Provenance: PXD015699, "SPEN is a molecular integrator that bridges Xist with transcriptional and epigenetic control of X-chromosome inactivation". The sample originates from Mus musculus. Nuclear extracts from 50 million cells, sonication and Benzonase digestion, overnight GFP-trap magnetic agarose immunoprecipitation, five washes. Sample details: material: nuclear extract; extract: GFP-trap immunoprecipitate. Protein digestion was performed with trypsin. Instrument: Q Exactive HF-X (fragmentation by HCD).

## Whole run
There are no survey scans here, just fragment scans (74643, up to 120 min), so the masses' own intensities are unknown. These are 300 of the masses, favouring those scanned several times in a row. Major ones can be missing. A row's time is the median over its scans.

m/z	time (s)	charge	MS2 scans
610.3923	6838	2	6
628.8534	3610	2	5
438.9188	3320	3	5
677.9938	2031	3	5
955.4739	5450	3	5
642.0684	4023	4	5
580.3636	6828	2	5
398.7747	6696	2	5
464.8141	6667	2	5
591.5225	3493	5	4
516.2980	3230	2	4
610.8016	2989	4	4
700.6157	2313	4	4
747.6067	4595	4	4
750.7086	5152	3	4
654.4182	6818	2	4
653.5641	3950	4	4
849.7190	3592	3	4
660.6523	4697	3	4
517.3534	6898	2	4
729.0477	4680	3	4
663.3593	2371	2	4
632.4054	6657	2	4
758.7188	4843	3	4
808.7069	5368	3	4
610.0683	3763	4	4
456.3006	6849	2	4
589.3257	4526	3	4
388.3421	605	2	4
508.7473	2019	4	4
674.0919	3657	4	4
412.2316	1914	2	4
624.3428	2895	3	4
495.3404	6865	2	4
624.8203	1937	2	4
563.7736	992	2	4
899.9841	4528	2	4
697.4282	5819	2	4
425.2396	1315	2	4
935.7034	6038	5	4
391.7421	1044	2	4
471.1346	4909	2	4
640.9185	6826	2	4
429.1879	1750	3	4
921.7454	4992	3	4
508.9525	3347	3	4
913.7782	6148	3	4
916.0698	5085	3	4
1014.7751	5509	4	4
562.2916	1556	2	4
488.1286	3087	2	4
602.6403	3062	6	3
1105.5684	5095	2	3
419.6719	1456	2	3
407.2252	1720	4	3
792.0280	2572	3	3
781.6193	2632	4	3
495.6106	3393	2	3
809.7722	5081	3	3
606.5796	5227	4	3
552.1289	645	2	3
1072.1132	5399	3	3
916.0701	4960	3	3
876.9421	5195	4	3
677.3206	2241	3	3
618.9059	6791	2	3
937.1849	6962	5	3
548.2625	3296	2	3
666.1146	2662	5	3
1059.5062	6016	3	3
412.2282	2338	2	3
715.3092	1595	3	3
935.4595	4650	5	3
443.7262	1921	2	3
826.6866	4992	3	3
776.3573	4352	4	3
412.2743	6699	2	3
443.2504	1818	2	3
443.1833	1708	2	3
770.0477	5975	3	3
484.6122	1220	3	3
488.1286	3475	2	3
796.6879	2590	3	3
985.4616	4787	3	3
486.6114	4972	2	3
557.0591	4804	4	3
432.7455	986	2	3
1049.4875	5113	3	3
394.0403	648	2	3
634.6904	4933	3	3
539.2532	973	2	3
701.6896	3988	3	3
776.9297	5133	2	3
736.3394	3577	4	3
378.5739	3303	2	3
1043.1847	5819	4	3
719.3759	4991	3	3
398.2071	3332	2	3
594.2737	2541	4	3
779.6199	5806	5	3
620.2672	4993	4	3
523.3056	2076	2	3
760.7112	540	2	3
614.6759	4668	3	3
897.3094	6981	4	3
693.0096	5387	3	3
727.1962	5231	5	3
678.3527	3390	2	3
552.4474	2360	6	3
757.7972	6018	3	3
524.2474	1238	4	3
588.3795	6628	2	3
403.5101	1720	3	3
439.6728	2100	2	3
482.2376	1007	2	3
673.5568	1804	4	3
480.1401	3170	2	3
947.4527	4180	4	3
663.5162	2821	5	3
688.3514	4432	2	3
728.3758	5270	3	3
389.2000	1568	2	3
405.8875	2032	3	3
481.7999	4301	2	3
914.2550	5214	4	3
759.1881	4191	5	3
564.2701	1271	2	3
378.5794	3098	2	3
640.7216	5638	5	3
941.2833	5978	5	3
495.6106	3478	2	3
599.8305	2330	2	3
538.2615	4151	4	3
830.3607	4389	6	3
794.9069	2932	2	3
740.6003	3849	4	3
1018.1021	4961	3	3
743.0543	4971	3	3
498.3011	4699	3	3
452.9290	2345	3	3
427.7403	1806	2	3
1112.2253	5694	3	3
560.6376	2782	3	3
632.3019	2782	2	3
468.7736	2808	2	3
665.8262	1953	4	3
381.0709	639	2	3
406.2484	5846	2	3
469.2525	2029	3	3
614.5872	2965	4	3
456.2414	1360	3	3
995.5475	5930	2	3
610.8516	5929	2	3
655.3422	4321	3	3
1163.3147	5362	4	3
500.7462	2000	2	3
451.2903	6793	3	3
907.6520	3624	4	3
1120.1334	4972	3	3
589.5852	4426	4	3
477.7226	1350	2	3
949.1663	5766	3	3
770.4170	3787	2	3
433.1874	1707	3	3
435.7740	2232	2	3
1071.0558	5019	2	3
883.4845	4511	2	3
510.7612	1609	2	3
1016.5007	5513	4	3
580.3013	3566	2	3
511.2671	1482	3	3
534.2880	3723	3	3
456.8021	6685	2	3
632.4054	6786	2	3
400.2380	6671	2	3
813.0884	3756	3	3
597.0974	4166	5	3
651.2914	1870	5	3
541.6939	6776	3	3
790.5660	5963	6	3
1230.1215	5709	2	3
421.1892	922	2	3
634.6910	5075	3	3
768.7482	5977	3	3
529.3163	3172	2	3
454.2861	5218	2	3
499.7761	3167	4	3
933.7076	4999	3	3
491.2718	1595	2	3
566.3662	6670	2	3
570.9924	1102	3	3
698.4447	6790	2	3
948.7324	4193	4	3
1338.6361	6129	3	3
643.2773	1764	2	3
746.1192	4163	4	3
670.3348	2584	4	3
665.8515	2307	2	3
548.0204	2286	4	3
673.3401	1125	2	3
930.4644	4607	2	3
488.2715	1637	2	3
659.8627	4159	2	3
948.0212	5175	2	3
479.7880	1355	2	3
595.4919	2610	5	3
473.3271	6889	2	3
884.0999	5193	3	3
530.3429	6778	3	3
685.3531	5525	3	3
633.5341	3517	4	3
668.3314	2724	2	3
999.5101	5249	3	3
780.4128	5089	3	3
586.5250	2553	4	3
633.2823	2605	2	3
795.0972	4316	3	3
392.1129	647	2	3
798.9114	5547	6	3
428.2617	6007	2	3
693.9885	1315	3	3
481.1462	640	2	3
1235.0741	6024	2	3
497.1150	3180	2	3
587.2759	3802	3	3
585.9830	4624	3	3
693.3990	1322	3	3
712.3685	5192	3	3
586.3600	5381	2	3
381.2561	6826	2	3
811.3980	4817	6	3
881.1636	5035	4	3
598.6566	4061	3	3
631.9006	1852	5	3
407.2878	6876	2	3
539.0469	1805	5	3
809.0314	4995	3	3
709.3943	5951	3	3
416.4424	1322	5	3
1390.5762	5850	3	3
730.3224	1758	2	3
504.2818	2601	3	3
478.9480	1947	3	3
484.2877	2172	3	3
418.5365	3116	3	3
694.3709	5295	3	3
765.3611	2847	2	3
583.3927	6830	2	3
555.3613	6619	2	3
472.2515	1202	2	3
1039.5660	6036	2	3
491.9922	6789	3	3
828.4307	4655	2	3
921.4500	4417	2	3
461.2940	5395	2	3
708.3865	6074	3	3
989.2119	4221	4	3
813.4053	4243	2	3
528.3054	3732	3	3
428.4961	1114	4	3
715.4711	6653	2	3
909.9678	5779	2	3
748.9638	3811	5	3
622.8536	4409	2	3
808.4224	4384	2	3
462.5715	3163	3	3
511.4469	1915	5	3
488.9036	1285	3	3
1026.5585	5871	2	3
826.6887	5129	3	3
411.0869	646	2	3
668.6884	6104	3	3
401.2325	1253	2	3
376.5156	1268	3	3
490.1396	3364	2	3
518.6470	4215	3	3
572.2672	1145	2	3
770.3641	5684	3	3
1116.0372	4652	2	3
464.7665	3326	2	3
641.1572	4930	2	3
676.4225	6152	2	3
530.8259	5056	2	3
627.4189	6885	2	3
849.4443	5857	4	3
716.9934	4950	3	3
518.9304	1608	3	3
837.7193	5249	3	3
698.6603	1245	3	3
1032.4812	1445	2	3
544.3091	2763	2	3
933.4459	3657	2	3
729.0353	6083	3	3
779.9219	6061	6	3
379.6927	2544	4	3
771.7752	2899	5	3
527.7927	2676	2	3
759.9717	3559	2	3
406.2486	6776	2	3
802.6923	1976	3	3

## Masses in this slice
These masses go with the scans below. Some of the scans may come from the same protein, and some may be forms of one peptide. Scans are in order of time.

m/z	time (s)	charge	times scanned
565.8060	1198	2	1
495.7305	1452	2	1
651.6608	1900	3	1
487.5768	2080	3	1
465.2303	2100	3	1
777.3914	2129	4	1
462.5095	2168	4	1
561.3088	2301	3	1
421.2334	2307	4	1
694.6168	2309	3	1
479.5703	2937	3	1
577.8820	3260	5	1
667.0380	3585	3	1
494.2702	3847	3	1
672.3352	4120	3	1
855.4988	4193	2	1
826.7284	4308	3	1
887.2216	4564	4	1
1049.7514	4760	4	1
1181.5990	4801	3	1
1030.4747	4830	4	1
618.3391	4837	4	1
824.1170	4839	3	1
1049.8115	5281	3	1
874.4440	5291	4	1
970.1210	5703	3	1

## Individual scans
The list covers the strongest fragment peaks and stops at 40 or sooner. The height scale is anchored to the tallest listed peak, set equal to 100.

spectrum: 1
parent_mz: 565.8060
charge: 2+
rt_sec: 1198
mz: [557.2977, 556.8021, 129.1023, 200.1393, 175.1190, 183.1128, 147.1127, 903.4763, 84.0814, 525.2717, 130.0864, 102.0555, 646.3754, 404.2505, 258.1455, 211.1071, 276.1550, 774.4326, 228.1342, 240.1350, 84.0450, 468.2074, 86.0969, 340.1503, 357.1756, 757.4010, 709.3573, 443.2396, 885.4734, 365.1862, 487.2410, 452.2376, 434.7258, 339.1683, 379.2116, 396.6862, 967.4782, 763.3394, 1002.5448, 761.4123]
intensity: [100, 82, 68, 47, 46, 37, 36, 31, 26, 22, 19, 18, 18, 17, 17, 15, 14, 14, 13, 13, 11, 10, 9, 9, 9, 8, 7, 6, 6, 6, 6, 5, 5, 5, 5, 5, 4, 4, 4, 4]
Proposed sequence: QVEQLEKEK
Confidence in the match: firm
Alternative assignments: n/a
Source protein: Eukaryotic translation initiation factor 3 subunit A (Eif3a, P23116)
Fragment assignments:
84.0450	Imm-E-H2O
84.0814	Imm-K-NH3
86.0969	Imm-L/I
102.0555	Imm-E
129.1023	y1-H2O
130.0864	y1-NH3
147.1127	y1
200.1393	a2
211.1071	b2-NH3
228.1342	b2
258.1455	y2-H2O
276.1550	y2
339.1683	b3-H2O
340.1503	b3-NH3
357.1756	b3
379.2116	y6-NH3(2+)
404.2505	y3
443.2396	y7-H2O(2+)
452.2376	y7(2+)
468.2074	b4-NH3
556.8021	prec-H2O(2+)
557.2977	prec-NH3(2+)
646.3754	y5
709.3573	b6-H2O
757.4010	y6-NH3
774.4326	y6
885.4734	y7-H2O
903.4763	y7
967.4782	b8-NH3
1002.5448	y8

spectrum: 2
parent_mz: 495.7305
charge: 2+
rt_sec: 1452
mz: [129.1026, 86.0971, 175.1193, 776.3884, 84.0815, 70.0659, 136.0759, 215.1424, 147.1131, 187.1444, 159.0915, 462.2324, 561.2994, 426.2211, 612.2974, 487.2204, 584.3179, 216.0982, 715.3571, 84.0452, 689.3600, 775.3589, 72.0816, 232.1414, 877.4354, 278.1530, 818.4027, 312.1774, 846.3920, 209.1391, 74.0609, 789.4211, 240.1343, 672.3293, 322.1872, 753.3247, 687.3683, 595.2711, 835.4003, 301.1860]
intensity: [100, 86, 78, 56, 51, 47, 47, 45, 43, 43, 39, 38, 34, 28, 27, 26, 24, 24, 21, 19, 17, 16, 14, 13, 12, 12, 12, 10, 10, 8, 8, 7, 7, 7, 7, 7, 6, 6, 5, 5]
Proposed sequence: QSYWNHR
Confidence in the match: firm
Alternative assignments: n/a
Source protein: Chromodomain-helicase-DNA-binding protein 4 (Chd4, Q6PDQ2)
Fragment assignments:
84.0452	Imm-Q-NH3
136.0759	Imm-Y
159.0915	Imm-W
175.1193	y1
216.0982	b2
312.1774	y2
426.2211	y3
487.2204	prec-NH3(2+)
595.2711	y4-NH3
612.2974	y4
775.3589	y5

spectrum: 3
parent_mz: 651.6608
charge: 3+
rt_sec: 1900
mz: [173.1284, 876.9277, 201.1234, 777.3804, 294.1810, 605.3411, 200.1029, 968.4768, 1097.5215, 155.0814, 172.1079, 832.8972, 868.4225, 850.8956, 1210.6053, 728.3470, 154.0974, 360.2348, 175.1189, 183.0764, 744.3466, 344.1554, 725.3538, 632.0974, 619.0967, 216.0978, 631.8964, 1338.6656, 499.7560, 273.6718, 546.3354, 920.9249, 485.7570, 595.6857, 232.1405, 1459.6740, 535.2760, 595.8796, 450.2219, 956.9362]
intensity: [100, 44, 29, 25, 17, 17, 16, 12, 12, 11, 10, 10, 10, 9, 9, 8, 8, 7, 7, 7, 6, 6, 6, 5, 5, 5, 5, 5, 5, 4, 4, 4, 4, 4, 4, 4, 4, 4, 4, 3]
Proposed sequence: TVAQSQQLETSSQRDFK
Confidence in the match: good
Alternative assignments: n/a
Source protein: Replication factor C subunit 3 (Rfc3, Q8R323)
Fragment assignments:
172.1079	internal AQ-CO
173.1284	a2
200.1029	internal AQ
201.1234	b2
216.0978	internal QS
294.1810	y2
344.1554	internal QSQ
725.3538	b7-H2O
777.3804	y13(2+)
832.8972	y14-NH3(2+)
868.4225	y15-NH3(2+)
876.9277	y15(2+)
968.4768	y8
1097.5215	y9
1210.6053	y10
1338.6656	y11

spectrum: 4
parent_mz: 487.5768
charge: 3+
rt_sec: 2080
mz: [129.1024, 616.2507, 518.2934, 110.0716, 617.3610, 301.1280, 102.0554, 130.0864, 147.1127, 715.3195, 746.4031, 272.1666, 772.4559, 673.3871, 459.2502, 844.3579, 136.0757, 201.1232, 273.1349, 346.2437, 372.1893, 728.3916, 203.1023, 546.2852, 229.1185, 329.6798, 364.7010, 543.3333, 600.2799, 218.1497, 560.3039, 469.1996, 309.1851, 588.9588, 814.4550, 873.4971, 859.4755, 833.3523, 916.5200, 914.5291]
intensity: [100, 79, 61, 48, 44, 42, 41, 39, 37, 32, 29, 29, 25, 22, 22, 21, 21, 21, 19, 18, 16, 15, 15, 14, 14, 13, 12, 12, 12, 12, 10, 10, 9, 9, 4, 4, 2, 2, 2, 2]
Proposed sequence: HYWEVEVGDKAK
Confidence in the match: firm
Alternative assignments: n/a
Source protein: Zinc finger protein RFP (Trim27, Q62158)
Fragment assignments:
102.0554	Imm-E
110.0716	Imm-H
129.1024	y1-H2O
130.0864	y1-NH3
136.0757	Imm-Y
147.1127	y1
201.1232	y2-NH3
218.1497	y2
229.1185	internal EV
273.1349	a2
301.1280	b2
309.1851	y6(2+)
346.2437	y3
364.7010	y7-H2O(2+)
372.1893	internal GDKA
469.1996	b3-H2O
518.2934	y5
616.2507	b4
617.3610	y6
715.3195	b5
728.3916	y7-H2O
746.4031	y7
844.3579	b6
Likely co-fragmented peptide: TTVIQDGIK [z=2] - b2 203.1023, y5 560.3039, y6 673.3871, y7 772.4559, y8 873.4971

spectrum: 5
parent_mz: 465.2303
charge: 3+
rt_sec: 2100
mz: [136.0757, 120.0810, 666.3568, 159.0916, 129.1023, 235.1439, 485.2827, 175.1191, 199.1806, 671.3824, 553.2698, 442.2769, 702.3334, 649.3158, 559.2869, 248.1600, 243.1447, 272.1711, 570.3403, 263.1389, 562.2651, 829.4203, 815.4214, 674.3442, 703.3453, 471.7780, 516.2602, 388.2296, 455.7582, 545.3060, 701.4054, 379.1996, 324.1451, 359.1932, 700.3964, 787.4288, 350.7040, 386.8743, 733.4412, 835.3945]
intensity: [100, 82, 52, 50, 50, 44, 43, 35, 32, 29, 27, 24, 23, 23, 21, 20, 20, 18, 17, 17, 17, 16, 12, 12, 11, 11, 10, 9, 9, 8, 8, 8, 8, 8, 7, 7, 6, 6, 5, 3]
Proposed sequence: unidentified

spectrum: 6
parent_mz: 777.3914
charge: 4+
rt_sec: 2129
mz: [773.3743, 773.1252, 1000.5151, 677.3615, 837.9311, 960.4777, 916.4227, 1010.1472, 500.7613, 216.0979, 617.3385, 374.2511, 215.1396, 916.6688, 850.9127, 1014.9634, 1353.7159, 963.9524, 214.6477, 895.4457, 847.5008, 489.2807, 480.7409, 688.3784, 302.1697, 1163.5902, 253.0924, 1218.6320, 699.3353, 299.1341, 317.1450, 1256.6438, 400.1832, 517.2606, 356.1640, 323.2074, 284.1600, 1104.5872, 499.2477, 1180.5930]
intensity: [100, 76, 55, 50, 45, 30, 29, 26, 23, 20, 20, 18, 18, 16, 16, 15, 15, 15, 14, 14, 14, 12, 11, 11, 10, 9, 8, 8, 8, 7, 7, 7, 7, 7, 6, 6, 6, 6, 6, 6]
Proposed sequence: QTFTHNPLLQHDPSHPPKAPNSNNSSIK
Confidence in the match: tentative
Alternative assignments: n/a
Source protein: Mitochondrial inner membrane protein OXA1L (Oxa1l, Q8BGA9), if the peptide is right
Fragment assignments:
299.1341	internal PNS
323.2074	internal PPK
356.1640	b6-H2O(2+)
480.7409	y9(2+)
677.3615	y13(2+)
773.1252	prec-NH3(4+)
773.3743	prec-NH3(4+) iso1
837.9311	y16(2+)
895.4457	y17(2+)
960.4777	y9
1163.5902	b10-NH3
1256.6438	y12
1353.7159	y13

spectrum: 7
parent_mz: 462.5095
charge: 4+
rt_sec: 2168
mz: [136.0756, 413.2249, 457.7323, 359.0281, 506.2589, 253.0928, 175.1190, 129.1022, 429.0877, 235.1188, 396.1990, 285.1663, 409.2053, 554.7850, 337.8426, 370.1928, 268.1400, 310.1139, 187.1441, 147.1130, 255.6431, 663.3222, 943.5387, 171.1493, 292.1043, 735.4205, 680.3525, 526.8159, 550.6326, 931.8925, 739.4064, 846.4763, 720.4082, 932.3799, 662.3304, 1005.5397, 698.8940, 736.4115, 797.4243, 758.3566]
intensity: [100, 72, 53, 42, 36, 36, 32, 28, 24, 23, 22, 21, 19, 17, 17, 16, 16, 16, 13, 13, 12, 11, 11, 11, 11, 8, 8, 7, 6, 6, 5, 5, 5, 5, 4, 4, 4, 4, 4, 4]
Proposed sequence: VVHDPDKLPPREGFLK
Confidence in the match: good
Alternative assignments: n/a
Source protein: Mitochondrial inner membrane protein OXA1L (Oxa1l, Q8BGA9)
Fragment assignments:
129.1022	y1-H2O
147.1130	y1
171.1493	a2
396.1990	b7(2+)
663.3222	b6
698.8940	y12(2+)
846.4763	y7
943.5387	y8

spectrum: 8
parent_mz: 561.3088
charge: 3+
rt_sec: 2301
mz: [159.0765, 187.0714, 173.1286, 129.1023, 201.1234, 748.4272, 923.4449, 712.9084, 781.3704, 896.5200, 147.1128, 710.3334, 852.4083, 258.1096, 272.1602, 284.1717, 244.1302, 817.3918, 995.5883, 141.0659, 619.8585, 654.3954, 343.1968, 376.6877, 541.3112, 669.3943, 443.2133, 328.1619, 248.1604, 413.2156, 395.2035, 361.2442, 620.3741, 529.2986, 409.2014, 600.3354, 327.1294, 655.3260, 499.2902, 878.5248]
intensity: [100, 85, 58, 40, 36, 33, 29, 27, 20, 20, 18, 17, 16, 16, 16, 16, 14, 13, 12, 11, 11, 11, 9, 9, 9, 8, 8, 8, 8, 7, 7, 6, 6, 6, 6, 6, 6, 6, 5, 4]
Proposed sequence: DAASVDKVLELKEHK
Confidence in the match: firm
Alternative assignments: n/a
Source protein: Heterogeneous nuclear ribonucleoprotein D-like (Hnrnpdl, Q9Z130)
Fragment assignments:
129.1023	y1-H2O
147.1128	y1
159.0765	a2
187.0714	b2
244.1302	internal DK
258.1096	b3
284.1717	y2
327.1294	b4-H2O
395.2035	y3-H2O
413.2156	y3
499.2902	y13(3+)
541.3112	y4
619.8585	y10(2+)
654.3954	y5
669.3943	y11(2+)
712.9084	y12(2+)
748.4272	y13(2+)
896.5200	y7
995.5883	y8
Likely co-fragmented peptide: SLAAAGYDVEK [z=2] - b2 201.1234, b3 272.1602, b4 343.1968, y6 710.3334, y7 781.3704, y8 852.4083, y9 923.4449

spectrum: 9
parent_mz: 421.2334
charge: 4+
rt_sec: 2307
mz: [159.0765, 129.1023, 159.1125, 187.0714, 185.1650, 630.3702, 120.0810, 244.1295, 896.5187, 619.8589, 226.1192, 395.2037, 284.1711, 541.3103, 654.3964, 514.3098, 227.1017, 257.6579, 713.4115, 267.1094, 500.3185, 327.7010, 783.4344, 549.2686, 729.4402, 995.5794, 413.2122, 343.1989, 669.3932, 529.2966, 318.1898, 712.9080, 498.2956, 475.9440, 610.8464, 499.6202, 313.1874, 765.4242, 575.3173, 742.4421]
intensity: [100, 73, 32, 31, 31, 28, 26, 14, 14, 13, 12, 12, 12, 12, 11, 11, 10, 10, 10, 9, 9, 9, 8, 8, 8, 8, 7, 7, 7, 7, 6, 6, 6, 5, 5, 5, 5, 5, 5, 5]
Same neutral mass as scan 8, at another charge and at about the same time. Recurring here: that scan's y3, y4, y5, y7, y8, y10(2+), y11(2+) and y12(2+).
Proposed sequence: DAASVDKVLELKEHK
Confidence in the match: firm
Alternative assignments: n/a
Source protein: Heterogeneous nuclear ribonucleoprotein D-like (Hnrnpdl, Q9Z130)
Fragment assignments:
129.1023	y1-H2O
159.0765	a2
187.0714	b2
244.1295	internal DK
267.1094	internal EH
284.1711	y2
327.7010	y5(2+)
343.1989	internal VDK
395.2037	y3-H2O
413.2122	y3
498.2956	y8(2+)
541.3103	y4
610.8464	y10-H2O(2+)
619.8589	y10(2+)
654.3964	y5
669.3932	y11(2+)
712.9080	y12(2+)
713.4115	y12(2+) iso1
765.4242	y6-H2O
783.4344	y6
896.5187	y7
995.5794	y8

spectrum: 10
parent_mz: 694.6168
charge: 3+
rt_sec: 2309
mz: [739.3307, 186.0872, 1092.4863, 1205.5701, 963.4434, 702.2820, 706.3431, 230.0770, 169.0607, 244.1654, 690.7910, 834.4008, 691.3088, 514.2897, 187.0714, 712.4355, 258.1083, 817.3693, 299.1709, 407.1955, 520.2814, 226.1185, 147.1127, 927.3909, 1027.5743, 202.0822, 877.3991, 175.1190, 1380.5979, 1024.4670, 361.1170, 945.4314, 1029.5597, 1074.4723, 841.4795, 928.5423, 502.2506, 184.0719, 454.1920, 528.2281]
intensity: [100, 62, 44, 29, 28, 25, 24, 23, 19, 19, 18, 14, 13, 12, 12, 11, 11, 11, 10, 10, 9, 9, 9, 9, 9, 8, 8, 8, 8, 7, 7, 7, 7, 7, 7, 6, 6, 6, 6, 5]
Proposed sequence: NDMDEPPSGDFGGDEEKSR
Confidence in the match: good
Alternative assignments: n/a
Source protein: Chromodomain-helicase-DNA-binding protein 4 (Chd4, Q6PDQ2)
Fragment assignments:
175.1190	y1
202.0822	a2
230.0770	b2
361.1170	b3
454.1920	internal PPSGD
739.3307	y14(2+)
877.3991	y8
1024.4670	y9
1380.5979	y13

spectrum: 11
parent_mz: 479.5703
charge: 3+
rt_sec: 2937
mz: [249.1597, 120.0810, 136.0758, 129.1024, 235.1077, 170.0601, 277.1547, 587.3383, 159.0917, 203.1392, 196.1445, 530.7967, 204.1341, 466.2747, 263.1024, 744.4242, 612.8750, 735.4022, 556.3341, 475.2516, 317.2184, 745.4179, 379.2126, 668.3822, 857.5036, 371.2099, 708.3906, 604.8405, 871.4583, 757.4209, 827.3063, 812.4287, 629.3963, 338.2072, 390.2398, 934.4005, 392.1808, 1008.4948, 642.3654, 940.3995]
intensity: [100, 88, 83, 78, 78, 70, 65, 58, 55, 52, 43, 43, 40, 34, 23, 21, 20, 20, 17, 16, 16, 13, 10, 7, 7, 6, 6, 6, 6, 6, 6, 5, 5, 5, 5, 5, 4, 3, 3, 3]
Proposed sequence: WNQHYDLYIGK
Confidence in the match: firm
Alternative assignments: n/a
Source protein: E3 ubiquitin-protein ligase SMURF2 (Smurf2, A2A5Z6)
Fragment assignments:
129.1024	y1-H2O
136.0758	Imm-Y
159.0917	Imm-W
204.1341	y2
317.2184	y3
708.3906	y6
827.3063	b6-NH3
871.4583	y7
940.3995	b7-NH3

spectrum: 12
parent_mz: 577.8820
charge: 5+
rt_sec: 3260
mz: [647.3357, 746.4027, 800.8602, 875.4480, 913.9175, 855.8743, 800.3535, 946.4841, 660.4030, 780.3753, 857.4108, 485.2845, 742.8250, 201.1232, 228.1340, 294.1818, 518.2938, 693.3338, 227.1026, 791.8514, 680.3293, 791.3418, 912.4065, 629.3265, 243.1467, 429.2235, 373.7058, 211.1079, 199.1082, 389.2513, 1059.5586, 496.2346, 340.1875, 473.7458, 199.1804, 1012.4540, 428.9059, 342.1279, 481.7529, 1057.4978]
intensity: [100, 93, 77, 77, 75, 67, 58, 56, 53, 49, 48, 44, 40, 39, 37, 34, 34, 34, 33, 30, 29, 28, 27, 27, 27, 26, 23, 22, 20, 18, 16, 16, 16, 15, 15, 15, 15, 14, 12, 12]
Proposed sequence: VQEFEHVNGRWSMPELAEVEENKK
Confidence in the match: good
Alternative assignments: n/a
Source protein: Chromodomain-helicase-DNA-binding protein 4 (Chd4, Q6PDQ2)
Fragment assignments:
199.1082	internal PE-CO
211.1079	b2-NH3
227.1026	internal PE
228.1340	b2
243.1467	internal NK
340.1875	internal PEL
373.7058	y6(2+)
389.2513	y3
429.2235	y11(3+)
473.7458	y8(2+)
518.2938	y4
629.3265	y5-H2O
647.3357	y5
746.4027	y6
875.4480	y7
913.9175	b15(2+)
946.4841	y8
1059.5586	y9

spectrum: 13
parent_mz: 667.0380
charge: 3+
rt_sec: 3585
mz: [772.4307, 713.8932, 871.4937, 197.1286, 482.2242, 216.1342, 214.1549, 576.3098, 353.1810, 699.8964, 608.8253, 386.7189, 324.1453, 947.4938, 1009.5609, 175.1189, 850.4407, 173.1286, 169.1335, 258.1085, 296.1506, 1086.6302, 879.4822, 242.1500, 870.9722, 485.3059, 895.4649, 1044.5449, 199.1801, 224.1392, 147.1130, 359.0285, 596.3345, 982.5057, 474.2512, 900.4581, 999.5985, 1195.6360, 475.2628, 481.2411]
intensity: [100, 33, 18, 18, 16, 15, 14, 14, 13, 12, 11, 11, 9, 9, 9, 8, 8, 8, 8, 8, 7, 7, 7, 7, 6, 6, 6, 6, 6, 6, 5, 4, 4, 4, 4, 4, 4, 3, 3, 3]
Proposed sequence: QLQEMLGLSKVPVTQATR
Confidence in the match: good
Alternative assignments: n/a
Source protein: Protein transport protein Sec23A (Sec23a, Q01405)
Fragment assignments:
169.1335	internal VP-CO
175.1189	y1
197.1286	internal VP
214.1549	a2
216.1342	internal SK
224.1392	b2-H2O
242.1500	b2
258.1085	internal QE
353.1810	b3-NH3
386.7189	y7(2+)
475.2628	y4
481.2411	b4-H2O
482.2242	b4-NH3
576.3098	y5
772.4307	y7
870.9722	y16-NH3(2+)
871.4937	y8
879.4822	y16(2+)
895.4649	b8-H2O
982.5057	b9-H2O
999.5985	y9
1086.6302	y10

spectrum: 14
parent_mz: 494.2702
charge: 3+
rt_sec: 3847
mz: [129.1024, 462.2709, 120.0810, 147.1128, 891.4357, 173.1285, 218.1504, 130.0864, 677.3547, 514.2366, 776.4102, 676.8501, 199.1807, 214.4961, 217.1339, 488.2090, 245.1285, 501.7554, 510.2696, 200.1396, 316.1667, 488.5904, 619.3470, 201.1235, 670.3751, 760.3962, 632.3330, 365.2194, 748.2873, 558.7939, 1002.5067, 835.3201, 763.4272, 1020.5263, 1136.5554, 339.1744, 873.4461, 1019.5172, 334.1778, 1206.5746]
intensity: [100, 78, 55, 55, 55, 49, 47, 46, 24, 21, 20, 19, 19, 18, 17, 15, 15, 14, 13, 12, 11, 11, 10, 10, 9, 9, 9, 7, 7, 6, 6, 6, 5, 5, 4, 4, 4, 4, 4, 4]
Proposed sequence: KDFFRLPDPFAK
Confidence in the match: firm
Alternative assignments: n/a
Source protein: E3 ubiquitin-protein ligase SMURF2 (Smurf2, A2A5Z6) (or a close relative)
Fragment assignments:
120.0810	Imm-F
129.1024	y1-H2O
130.0864	y1-NH3
147.1128	y1
200.1396	y2-H2O
201.1235	y2-NH3
217.1339	internal PF-CO
218.1504	y2
245.1285	internal PF
316.1667	internal PFA
339.1744	b5-NH3(2+)
365.2194	y3
462.2709	y4
488.5904	prec-NH3(3+)
501.7554	b8-NH3(2+)
510.2696	b8(2+)
558.7939	b9(2+)
619.3470	y10(2+)
632.3330	b10(2+)
676.8501	y11(2+)
677.3547	y11(2+) iso1
1002.5067	b8-NH3
1019.5172	b8
1020.5263	b8 iso1

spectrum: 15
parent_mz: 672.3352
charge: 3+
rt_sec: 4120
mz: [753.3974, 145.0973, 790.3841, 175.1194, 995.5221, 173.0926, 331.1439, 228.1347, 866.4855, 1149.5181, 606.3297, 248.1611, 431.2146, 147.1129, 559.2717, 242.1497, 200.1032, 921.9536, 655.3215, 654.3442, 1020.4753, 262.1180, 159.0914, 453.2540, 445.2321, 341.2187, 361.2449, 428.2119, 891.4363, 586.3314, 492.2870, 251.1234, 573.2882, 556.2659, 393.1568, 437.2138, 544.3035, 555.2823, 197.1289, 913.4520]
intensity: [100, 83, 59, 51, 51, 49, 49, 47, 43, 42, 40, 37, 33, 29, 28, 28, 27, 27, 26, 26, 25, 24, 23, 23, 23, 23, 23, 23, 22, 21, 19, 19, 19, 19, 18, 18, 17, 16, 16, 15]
Proposed sequence: TAYRSPNTEEIFNMLTK
Confidence in the match: firm
Alternative assignments: n/a
Source protein: Transcription elongation factor SPT6 (Supt6h, Q62383)
Fragment assignments:
145.0973	a2
147.1129	y1
173.0926	b2
248.1611	y2
262.1180	internal FN
361.2449	y3
393.1568	internal FNM
437.2138	b8-H2O(2+)
492.2870	y4
606.3297	y5
753.3974	y6
790.3841	b7
866.4855	y7
891.4363	b8
913.4520	y15-NH3(2+)
921.9536	y15(2+)
995.5221	y8
1020.4753	b9
1149.5181	b10

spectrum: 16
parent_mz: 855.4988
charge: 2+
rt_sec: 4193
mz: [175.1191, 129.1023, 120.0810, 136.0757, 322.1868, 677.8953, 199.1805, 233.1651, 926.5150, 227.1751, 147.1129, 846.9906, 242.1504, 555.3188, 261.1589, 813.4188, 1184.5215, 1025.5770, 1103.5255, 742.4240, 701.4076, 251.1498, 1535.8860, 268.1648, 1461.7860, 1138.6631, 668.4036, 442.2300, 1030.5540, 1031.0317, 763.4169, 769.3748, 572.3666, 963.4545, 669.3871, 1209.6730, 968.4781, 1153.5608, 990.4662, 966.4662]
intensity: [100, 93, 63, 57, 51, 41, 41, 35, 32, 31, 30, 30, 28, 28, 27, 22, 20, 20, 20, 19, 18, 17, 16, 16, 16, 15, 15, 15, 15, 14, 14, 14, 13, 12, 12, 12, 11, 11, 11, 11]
Proposed sequence: LLEQALVIEEQLRR
Confidence in the match: firm
Alternative assignments: n/a
Source protein: Chromodomain-helicase-DNA-binding protein 4 (Chd4, Q6PDQ2) (or a close relative)
Fragment assignments:
175.1191	y1
199.1805	a2
227.1751	b2
242.1504	internal QL
442.2300	internal LEQA
555.3188	b5
572.3666	y4
668.4036	b6
669.3871	y11-NH3(2+)
677.8953	y11(2+)
701.4076	y5
742.4240	y12(2+)
813.4188	y6-NH3
846.9906	prec-NH3(2+)
926.5150	y7-NH3
1025.5770	y8-NH3
1138.6631	y9-NH3
1209.6730	y10-NH3
1535.8860	b13

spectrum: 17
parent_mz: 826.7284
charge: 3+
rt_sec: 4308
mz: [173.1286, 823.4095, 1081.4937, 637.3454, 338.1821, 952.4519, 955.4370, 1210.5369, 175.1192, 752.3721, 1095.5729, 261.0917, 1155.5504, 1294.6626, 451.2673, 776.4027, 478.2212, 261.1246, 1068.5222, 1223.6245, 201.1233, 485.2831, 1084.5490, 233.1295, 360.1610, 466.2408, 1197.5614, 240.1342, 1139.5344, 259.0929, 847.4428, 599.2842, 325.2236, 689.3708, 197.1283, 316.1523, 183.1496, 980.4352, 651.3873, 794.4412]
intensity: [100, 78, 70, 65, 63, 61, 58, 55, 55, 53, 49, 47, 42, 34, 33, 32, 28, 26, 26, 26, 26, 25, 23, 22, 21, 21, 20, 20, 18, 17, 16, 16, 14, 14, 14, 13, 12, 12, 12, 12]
Proposed sequence: SIPVKAAEDDELEEEADWIYR
Confidence in the match: firm
Alternative assignments: n/a
Source protein: Transcription elongation factor SPT6 (Supt6h, Q62383)
Fragment assignments:
173.1286	a2
175.1192	y1
197.1283	internal PV
201.1233	b2
259.0929	internal EE
325.2236	internal PVK
338.1821	y2
451.2673	y3
637.3454	y4
752.3721	y5
823.4095	y6
952.4519	y7
1081.4937	y8
1139.5344	y19(2+)
1155.5504	b11
1210.5369	y9

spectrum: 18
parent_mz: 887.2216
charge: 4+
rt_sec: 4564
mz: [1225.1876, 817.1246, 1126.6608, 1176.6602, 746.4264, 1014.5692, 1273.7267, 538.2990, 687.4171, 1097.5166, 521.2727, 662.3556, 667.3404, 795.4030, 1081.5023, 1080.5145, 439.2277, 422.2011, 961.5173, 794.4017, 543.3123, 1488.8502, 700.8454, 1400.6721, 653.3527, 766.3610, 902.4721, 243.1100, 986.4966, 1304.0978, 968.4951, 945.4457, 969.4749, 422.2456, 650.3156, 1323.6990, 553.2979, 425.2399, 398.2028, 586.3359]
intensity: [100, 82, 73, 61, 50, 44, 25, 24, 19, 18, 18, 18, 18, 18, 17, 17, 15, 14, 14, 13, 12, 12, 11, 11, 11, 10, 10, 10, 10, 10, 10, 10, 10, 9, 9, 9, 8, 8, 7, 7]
Proposed sequence: QNPVVEQSSQPPGGLPSNQLSKFPTQISLAQLR
Confidence in the match: good
Alternative assignments: n/a
Source protein: Transcription intermediary factor 1-alpha (Trim24, Q64127)
Fragment assignments:
243.1100	b2
422.2011	b4-NH3
425.2399	internal PVVE
439.2277	b4
521.2727	b5-NH3
538.2990	b5
553.2979	internal PVVEQ
650.3156	b6-NH3
667.3404	b6
687.4171	y6
795.4030	b7
817.1246	y23(3+)
969.4749	b9
1014.5692	y18(2+)
1097.5166	b10
1126.6608	y10
1176.6602	y22(2+)
1225.1876	y23(2+)
1273.7267	y11
1488.8502	y13

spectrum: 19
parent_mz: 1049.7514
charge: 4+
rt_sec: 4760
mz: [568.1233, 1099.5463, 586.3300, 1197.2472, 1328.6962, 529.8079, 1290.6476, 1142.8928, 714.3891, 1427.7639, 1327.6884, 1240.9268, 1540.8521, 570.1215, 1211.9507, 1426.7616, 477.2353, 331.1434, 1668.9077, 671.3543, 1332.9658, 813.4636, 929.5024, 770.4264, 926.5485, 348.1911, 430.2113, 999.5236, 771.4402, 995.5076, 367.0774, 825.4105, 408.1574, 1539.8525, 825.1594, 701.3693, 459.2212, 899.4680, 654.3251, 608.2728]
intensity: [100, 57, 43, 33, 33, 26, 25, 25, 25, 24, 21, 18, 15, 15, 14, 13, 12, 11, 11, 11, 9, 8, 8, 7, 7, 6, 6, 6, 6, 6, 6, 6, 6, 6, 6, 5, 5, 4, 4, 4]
Proposed sequence: SIFEMYEPSELESSHLTDQDNEIRATDLPERFQLR
Confidence in the match: tentative
Alternative assignments: n/a
Source protein: Transcription elongation factor SPT6 (Supt6h, Q62383), if the peptide is right
Fragment assignments:
348.1911	b3
408.1574	internal FEM
459.2212	b4-H2O
477.2353	b4
529.8079	y8(2+)
608.2728	b5
929.5024	y15(2+)
1099.5463	y28(3+)
1327.6884	y22(2+)
1328.6962	y11-NH3

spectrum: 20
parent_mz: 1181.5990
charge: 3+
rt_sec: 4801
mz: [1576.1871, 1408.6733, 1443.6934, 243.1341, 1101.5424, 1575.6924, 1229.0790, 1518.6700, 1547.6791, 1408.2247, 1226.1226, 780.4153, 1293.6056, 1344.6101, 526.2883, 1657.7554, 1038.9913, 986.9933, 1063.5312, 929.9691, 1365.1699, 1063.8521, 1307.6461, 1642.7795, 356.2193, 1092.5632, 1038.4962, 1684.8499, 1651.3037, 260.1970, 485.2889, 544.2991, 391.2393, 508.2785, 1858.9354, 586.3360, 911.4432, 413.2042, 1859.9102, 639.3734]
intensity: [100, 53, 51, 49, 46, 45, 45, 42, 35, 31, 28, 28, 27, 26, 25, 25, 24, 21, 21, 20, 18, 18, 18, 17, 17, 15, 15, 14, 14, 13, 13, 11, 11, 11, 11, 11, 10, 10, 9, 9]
Proposed sequence: IEISTIASNYHLEVNPSDAGNSDRVVIQEMLK
Confidence in the match: good
Alternative assignments: n/a
Source protein: Replication factor C subunit 3 (Rfc3, Q8R323)
Fragment assignments:
243.1341	b2
260.1970	y2
356.2193	b3
391.2393	y3
526.2883	b5-H2O
544.2991	b5
639.3734	b6-H2O
780.4153	y14(2+)
929.9691	y17(2+)
986.9933	y18(2+)
1092.5632	b10
1226.1226	y22(2+)
1307.6461	y23(2+)
1443.6934	y26(2+)
1684.8499	b15
1858.9354	y17

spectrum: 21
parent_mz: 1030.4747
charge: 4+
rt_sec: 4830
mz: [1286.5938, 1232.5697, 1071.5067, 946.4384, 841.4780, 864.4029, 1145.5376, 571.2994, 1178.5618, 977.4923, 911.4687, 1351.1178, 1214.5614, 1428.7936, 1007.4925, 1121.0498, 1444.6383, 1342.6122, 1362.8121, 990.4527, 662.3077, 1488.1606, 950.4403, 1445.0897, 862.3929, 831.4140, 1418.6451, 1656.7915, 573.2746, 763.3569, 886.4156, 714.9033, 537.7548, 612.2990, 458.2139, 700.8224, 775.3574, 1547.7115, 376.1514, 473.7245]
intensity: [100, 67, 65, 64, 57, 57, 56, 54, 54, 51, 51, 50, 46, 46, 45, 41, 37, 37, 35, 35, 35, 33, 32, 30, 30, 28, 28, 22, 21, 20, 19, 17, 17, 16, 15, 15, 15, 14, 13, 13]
Proposed sequence: WRDLPYDQASWESEDVEIQDYDLFKQSYWNHR
Confidence in the match: firm
Alternative assignments: n/a
Source protein: Chromodomain-helicase-DNA-binding protein 4 (Chd4, Q6PDQ2)
Fragment assignments:
376.1514	internal PYD
458.2139	b3
473.7245	b7(2+)
537.7548	b8(2+)
571.2994	b4
573.2746	b9(2+)
612.2990	y4
700.8224	b11-H2O(2+)
775.3574	y5
831.4140	b6
862.3929	y6
886.4156	y13(2+)
946.4384	b7
950.4403	y14(2+)
990.4527	y7
1071.5067	y16(2+)
1121.0498	y17(2+)
1145.5376	b9
1178.5618	y18(2+)
1214.5614	b10-H2O
1232.5697	b10
1286.5938	y20(2+)
1342.6122	y21-NH3(2+)
1351.1178	y21(2+)
1418.6451	b11
1547.7115	b12
1656.7915	y12

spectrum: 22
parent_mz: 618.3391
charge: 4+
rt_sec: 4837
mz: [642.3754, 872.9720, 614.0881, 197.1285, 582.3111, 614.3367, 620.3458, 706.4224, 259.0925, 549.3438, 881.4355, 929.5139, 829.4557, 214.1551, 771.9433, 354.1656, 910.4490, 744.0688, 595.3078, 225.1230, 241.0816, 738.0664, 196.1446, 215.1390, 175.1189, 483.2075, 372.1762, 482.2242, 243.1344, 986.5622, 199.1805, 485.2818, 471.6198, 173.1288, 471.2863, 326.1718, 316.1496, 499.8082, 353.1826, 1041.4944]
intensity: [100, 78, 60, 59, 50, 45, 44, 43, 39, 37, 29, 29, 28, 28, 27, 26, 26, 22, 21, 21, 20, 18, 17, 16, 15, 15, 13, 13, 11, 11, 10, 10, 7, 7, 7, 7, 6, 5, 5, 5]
Proposed sequence: QLEELLSDMKADVTRLPATIAR
Confidence in the match: good
Alternative assignments: n/a
Source protein: Chromodomain-helicase-DNA-binding protein 4 (Chd4, Q6PDQ2)
Fragment assignments:
175.1189	y1
197.1285	internal TI-H2O
214.1551	a2
215.1390	internal TI
225.1230	b2-NH3
241.0816	internal EE-H2O
243.1344	internal LE
259.0925	internal EE
316.1496	internal LSD
353.1826	b3-H2O
354.1656	b3-NH3
372.1762	internal LEE
471.2863	y13(3+)
471.6198	y13(3+) iso1
482.2242	b4-H2O
483.2075	b4-NH3
499.8082	y9(2+)
549.3438	y10(2+)
582.3111	y16(3+)
595.3078	b5-H2O
614.0881	prec-NH3(4+)
614.3367	prec-NH3(4+) iso1
642.3754	y12(2+)
706.4224	y13(2+)
771.9433	y14(2+)
829.4557	y15(2+)
872.9720	y16(2+)
910.4490	b8-H2O
929.5139	y17(2+)
1041.4944	b9-H2O

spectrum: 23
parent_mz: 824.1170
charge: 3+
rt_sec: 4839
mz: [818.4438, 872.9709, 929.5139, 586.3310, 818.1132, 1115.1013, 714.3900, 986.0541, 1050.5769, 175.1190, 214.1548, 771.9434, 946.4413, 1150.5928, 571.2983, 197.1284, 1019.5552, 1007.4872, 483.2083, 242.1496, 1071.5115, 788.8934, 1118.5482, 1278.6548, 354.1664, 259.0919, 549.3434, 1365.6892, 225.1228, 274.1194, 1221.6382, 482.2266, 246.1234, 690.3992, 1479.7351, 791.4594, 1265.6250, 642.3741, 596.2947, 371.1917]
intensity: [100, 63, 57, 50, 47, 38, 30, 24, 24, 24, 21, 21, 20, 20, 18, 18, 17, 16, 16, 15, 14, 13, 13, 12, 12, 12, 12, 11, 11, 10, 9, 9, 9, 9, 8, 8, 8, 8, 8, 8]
The same neutral mass as scan 22, at another charge and at about the same time. Recurring here: that scan's y1, y10(2+), y12(2+), y14(2+), y16(2+) and y17(2+).
Proposed sequence: QLEELLSDMKADVTRLPATIAR
Confidence in the match: good
Alternative assignments: n/a
Source protein: Chromodomain-helicase-DNA-binding protein 4 (Chd4, Q6PDQ2)
Fragment assignments:
175.1190	y1
214.1548	a2
225.1228	b2-NH3
242.1496	b2
259.0919	internal EE
354.1664	b3-NH3
371.1917	b3
482.2266	b4-H2O
483.2083	b4-NH3
549.3434	y10(2+)
596.2947	b5-NH3
642.3741	y12(2+)
771.9434	y14(2+)
818.1132	prec-H2O(3+)
818.4438	prec-NH3(3+)
872.9709	y16(2+)
929.5139	y17(2+)
986.0541	y18(2+)
1050.5769	y19(2+)
1115.1013	y20(2+)
Likely co-fragmented peptide: WRDLPYDQASWESEDVEIQDYDLFKQSYWNHR [z=5] - b4 571.2983, b7 946.4413, y8 1118.5482, y9 1265.6250

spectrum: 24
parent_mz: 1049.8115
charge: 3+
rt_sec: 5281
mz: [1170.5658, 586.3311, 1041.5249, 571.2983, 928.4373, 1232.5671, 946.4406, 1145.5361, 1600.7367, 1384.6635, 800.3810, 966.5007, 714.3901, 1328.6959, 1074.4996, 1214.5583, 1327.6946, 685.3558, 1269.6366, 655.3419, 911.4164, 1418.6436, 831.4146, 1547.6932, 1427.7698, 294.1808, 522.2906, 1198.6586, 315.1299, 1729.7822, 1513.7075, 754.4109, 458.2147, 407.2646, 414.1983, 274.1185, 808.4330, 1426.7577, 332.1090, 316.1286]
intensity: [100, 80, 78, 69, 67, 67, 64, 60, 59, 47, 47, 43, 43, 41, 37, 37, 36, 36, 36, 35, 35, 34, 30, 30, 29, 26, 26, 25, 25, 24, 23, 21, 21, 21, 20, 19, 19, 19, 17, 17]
Against scan 21, this peptide measures about 971.46 Da lighter. Shared peaks include that scan's b3, b4, b6, b7, b9, b10, b11 and b12.
Proposed sequence: WRDLPYDQASWESEDVEIQDYDLFK
Confidence in the match: firm
Alternative assignments: n/a
Source protein: Chromodomain-helicase-DNA-binding protein 4 (Chd4, Q6PDQ2)
Fragment assignments:
274.1185	internal SW
294.1808	y2
315.1299	internal DQA
316.1286	internal WE
332.1090	internal SED
407.2646	y3
458.2147	b3
522.2906	y4
571.2983	b4
685.3558	y5
800.3810	y6
831.4146	b6
911.4164	y7-NH3
928.4373	y7
946.4406	b7
1041.5249	y8
1074.4996	b8
1145.5361	b9
1170.5658	y9
1214.5583	b10-H2O
1232.5671	b10
1269.6366	y10
1384.6635	y11
1418.6436	b11
1513.7075	y12
1547.6932	b12
1600.7367	y13
1729.7822	y14

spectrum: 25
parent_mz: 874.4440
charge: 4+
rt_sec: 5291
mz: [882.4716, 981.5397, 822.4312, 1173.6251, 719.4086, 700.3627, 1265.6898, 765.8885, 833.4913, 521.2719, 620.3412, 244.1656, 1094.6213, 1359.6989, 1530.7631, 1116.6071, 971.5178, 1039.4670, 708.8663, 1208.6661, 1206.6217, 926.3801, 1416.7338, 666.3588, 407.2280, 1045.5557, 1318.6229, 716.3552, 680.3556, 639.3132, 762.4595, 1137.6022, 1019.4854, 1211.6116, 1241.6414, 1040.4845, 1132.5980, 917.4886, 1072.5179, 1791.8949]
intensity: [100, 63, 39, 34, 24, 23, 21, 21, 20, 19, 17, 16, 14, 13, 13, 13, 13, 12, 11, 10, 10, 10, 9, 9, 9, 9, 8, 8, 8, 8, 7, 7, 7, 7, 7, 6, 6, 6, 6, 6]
Proposed sequence: EIPVFNFTIHEIHCQRNIGVCPVCKEPFPK
Confidence in the match: tentative
Alternative assignments: n/a
Source protein: TRAF-type zinc finger domain-containing protein 1 (Trafd1, Q3UDK1), if the peptide is right
Fragment assignments:
244.1656	y2
700.3627	b6
708.8663	y13(2+)
765.8885	y14(2+)
1019.4854	y18-NH3(2+)
1416.7338	y13
1530.7631	y14

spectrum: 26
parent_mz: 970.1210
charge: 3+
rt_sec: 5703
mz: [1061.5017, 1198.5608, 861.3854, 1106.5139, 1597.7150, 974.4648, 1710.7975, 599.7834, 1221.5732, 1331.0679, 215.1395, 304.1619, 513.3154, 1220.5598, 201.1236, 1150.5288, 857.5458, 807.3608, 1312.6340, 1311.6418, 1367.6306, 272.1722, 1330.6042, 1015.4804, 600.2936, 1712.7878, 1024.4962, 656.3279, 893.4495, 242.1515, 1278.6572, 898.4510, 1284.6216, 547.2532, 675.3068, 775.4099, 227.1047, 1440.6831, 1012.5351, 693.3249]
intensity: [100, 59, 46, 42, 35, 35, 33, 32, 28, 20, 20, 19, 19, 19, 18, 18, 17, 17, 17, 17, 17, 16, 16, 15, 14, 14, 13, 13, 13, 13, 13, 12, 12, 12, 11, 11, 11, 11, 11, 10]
Proposed sequence: (-17.03)-QRFMFNIADGGFTELHSLWQNEER
Confidence in the match: firm
Alternative assignments: n/a
Source protein: Chromodomain-helicase-DNA-binding protein 4 (Chd4, Q6PDQ2)
Fragment assignments:
201.1236	internal SL
304.1619	y2
547.2532	y4
599.7834	y9(2+)
656.3279	y10(2+)
675.3068	y5
693.3249	b5
807.3608	b6
861.3854	y6
974.4648	y7
1015.4804	b18-H2O(2+)
1024.4962	b18(2+)
1061.5017	y8
1106.5139	b9
1198.5608	y9
1220.5598	b11
1221.5732	b11 iso1
1311.6418	y10
1312.6340	y10 iso1
1367.6306	b12
1440.6831	y11
1597.7150	b14
1710.7975	b15

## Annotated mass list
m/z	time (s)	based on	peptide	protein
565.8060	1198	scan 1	QVEQLEKEK	Eif3a
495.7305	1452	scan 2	QSYWNHR	Chd4
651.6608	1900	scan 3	TVAQSQQLETSSQRDFK	Rfc3
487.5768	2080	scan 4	HYWEVEVGDKAK	Trim27
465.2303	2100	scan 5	unknown	-
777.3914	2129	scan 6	QTFTHNPLLQHDPSHPPKAPNSNNSSIK (uncertain)	Oxa1l, if the peptide is right
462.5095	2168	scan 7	VVHDPDKLPPREGFLK	Oxa1l
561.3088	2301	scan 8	DAASVDKVLELKEHK	Hnrnpdl
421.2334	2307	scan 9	DAASVDKVLELKEHK	Hnrnpdl
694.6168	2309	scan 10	NDMDEPPSGDFGGDEEKSR	Chd4
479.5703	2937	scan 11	WNQHYDLYIGK	Smurf2
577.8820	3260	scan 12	VQEFEHVNGRWSMPELAEVEENKK	Chd4
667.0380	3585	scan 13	QLQEMLGLSKVPVTQATR	Sec23a
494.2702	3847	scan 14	KDFFRLPDPFAK	Smurf2 (or a close relative)
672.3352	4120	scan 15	TAYRSPNTEEIFNMLTK	Supt6h
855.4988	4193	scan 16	LLEQALVIEEQLRR	Chd4 (or a close relative)
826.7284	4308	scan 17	SIPVKAAEDDELEEEADWIYR	Supt6h
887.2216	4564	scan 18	QNPVVEQSSQPPGGLPSNQLSKFPTQISLAQLR	Trim24
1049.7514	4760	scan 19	SIFEMYEPSELESSHLTDQDNEIRATDLPERFQLR (uncertain)	Supt6h, if the peptide is right
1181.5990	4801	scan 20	IEISTIASNYHLEVNPSDAGNSDRVVIQEMLK	Rfc3
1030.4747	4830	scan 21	WRDLPYDQASWESEDVEIQDYDLFKQSYWNHR	Chd4
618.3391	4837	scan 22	QLEELLSDMKADVTRLPATIAR	Chd4
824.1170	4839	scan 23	QLEELLSDMKADVTRLPATIAR	Chd4
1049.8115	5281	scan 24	WRDLPYDQASWESEDVEIQDYDLFK	Chd4
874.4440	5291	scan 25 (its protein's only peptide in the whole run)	EIPVFNFTIHEIHCQRNIGVCPVCKEPFPK (uncertain)	Trafd1, if the peptide is right (rests on one peptide)
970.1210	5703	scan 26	(-17.03)-QRFMFNIADGGFTELHSLWQNEER	Chd4

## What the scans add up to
- Scans 2, 10, 12, 16, 21, 22, 23, 24 and 26: 8 peptides of Chromodomain-helicase-DNA-binding protein 4 (Chd4, Q6PDQ2). These scans cover residues 571-589, 637-668, 1499-1522, 1697-1720, 1791-1804 and 1859-1880 of its 1915 residues. 1 of the peptides could also come from a close relative.
- Scans 3 and 20: 2 peptides of Replication factor C subunit 3 (Rfc3, Q8R323). These scans cover residues 82-130 of its 356 residues.
- Scans 11 and 14: 2 peptides of E3 ubiquitin-protein ligase SMURF2 (Smurf2, A2A5Z6). These scans cover residues 27-38 and 61-71 of its 748 residues. 1 of the peptides could also come from a close relative.
- Scans 15 and 17: 2 peptides of Transcription elongation factor SPT6 (Supt6h, Q62383). These scans cover residues 302-322 and 1139-1155 of its 1726 residues. Scan 19 may belong here too.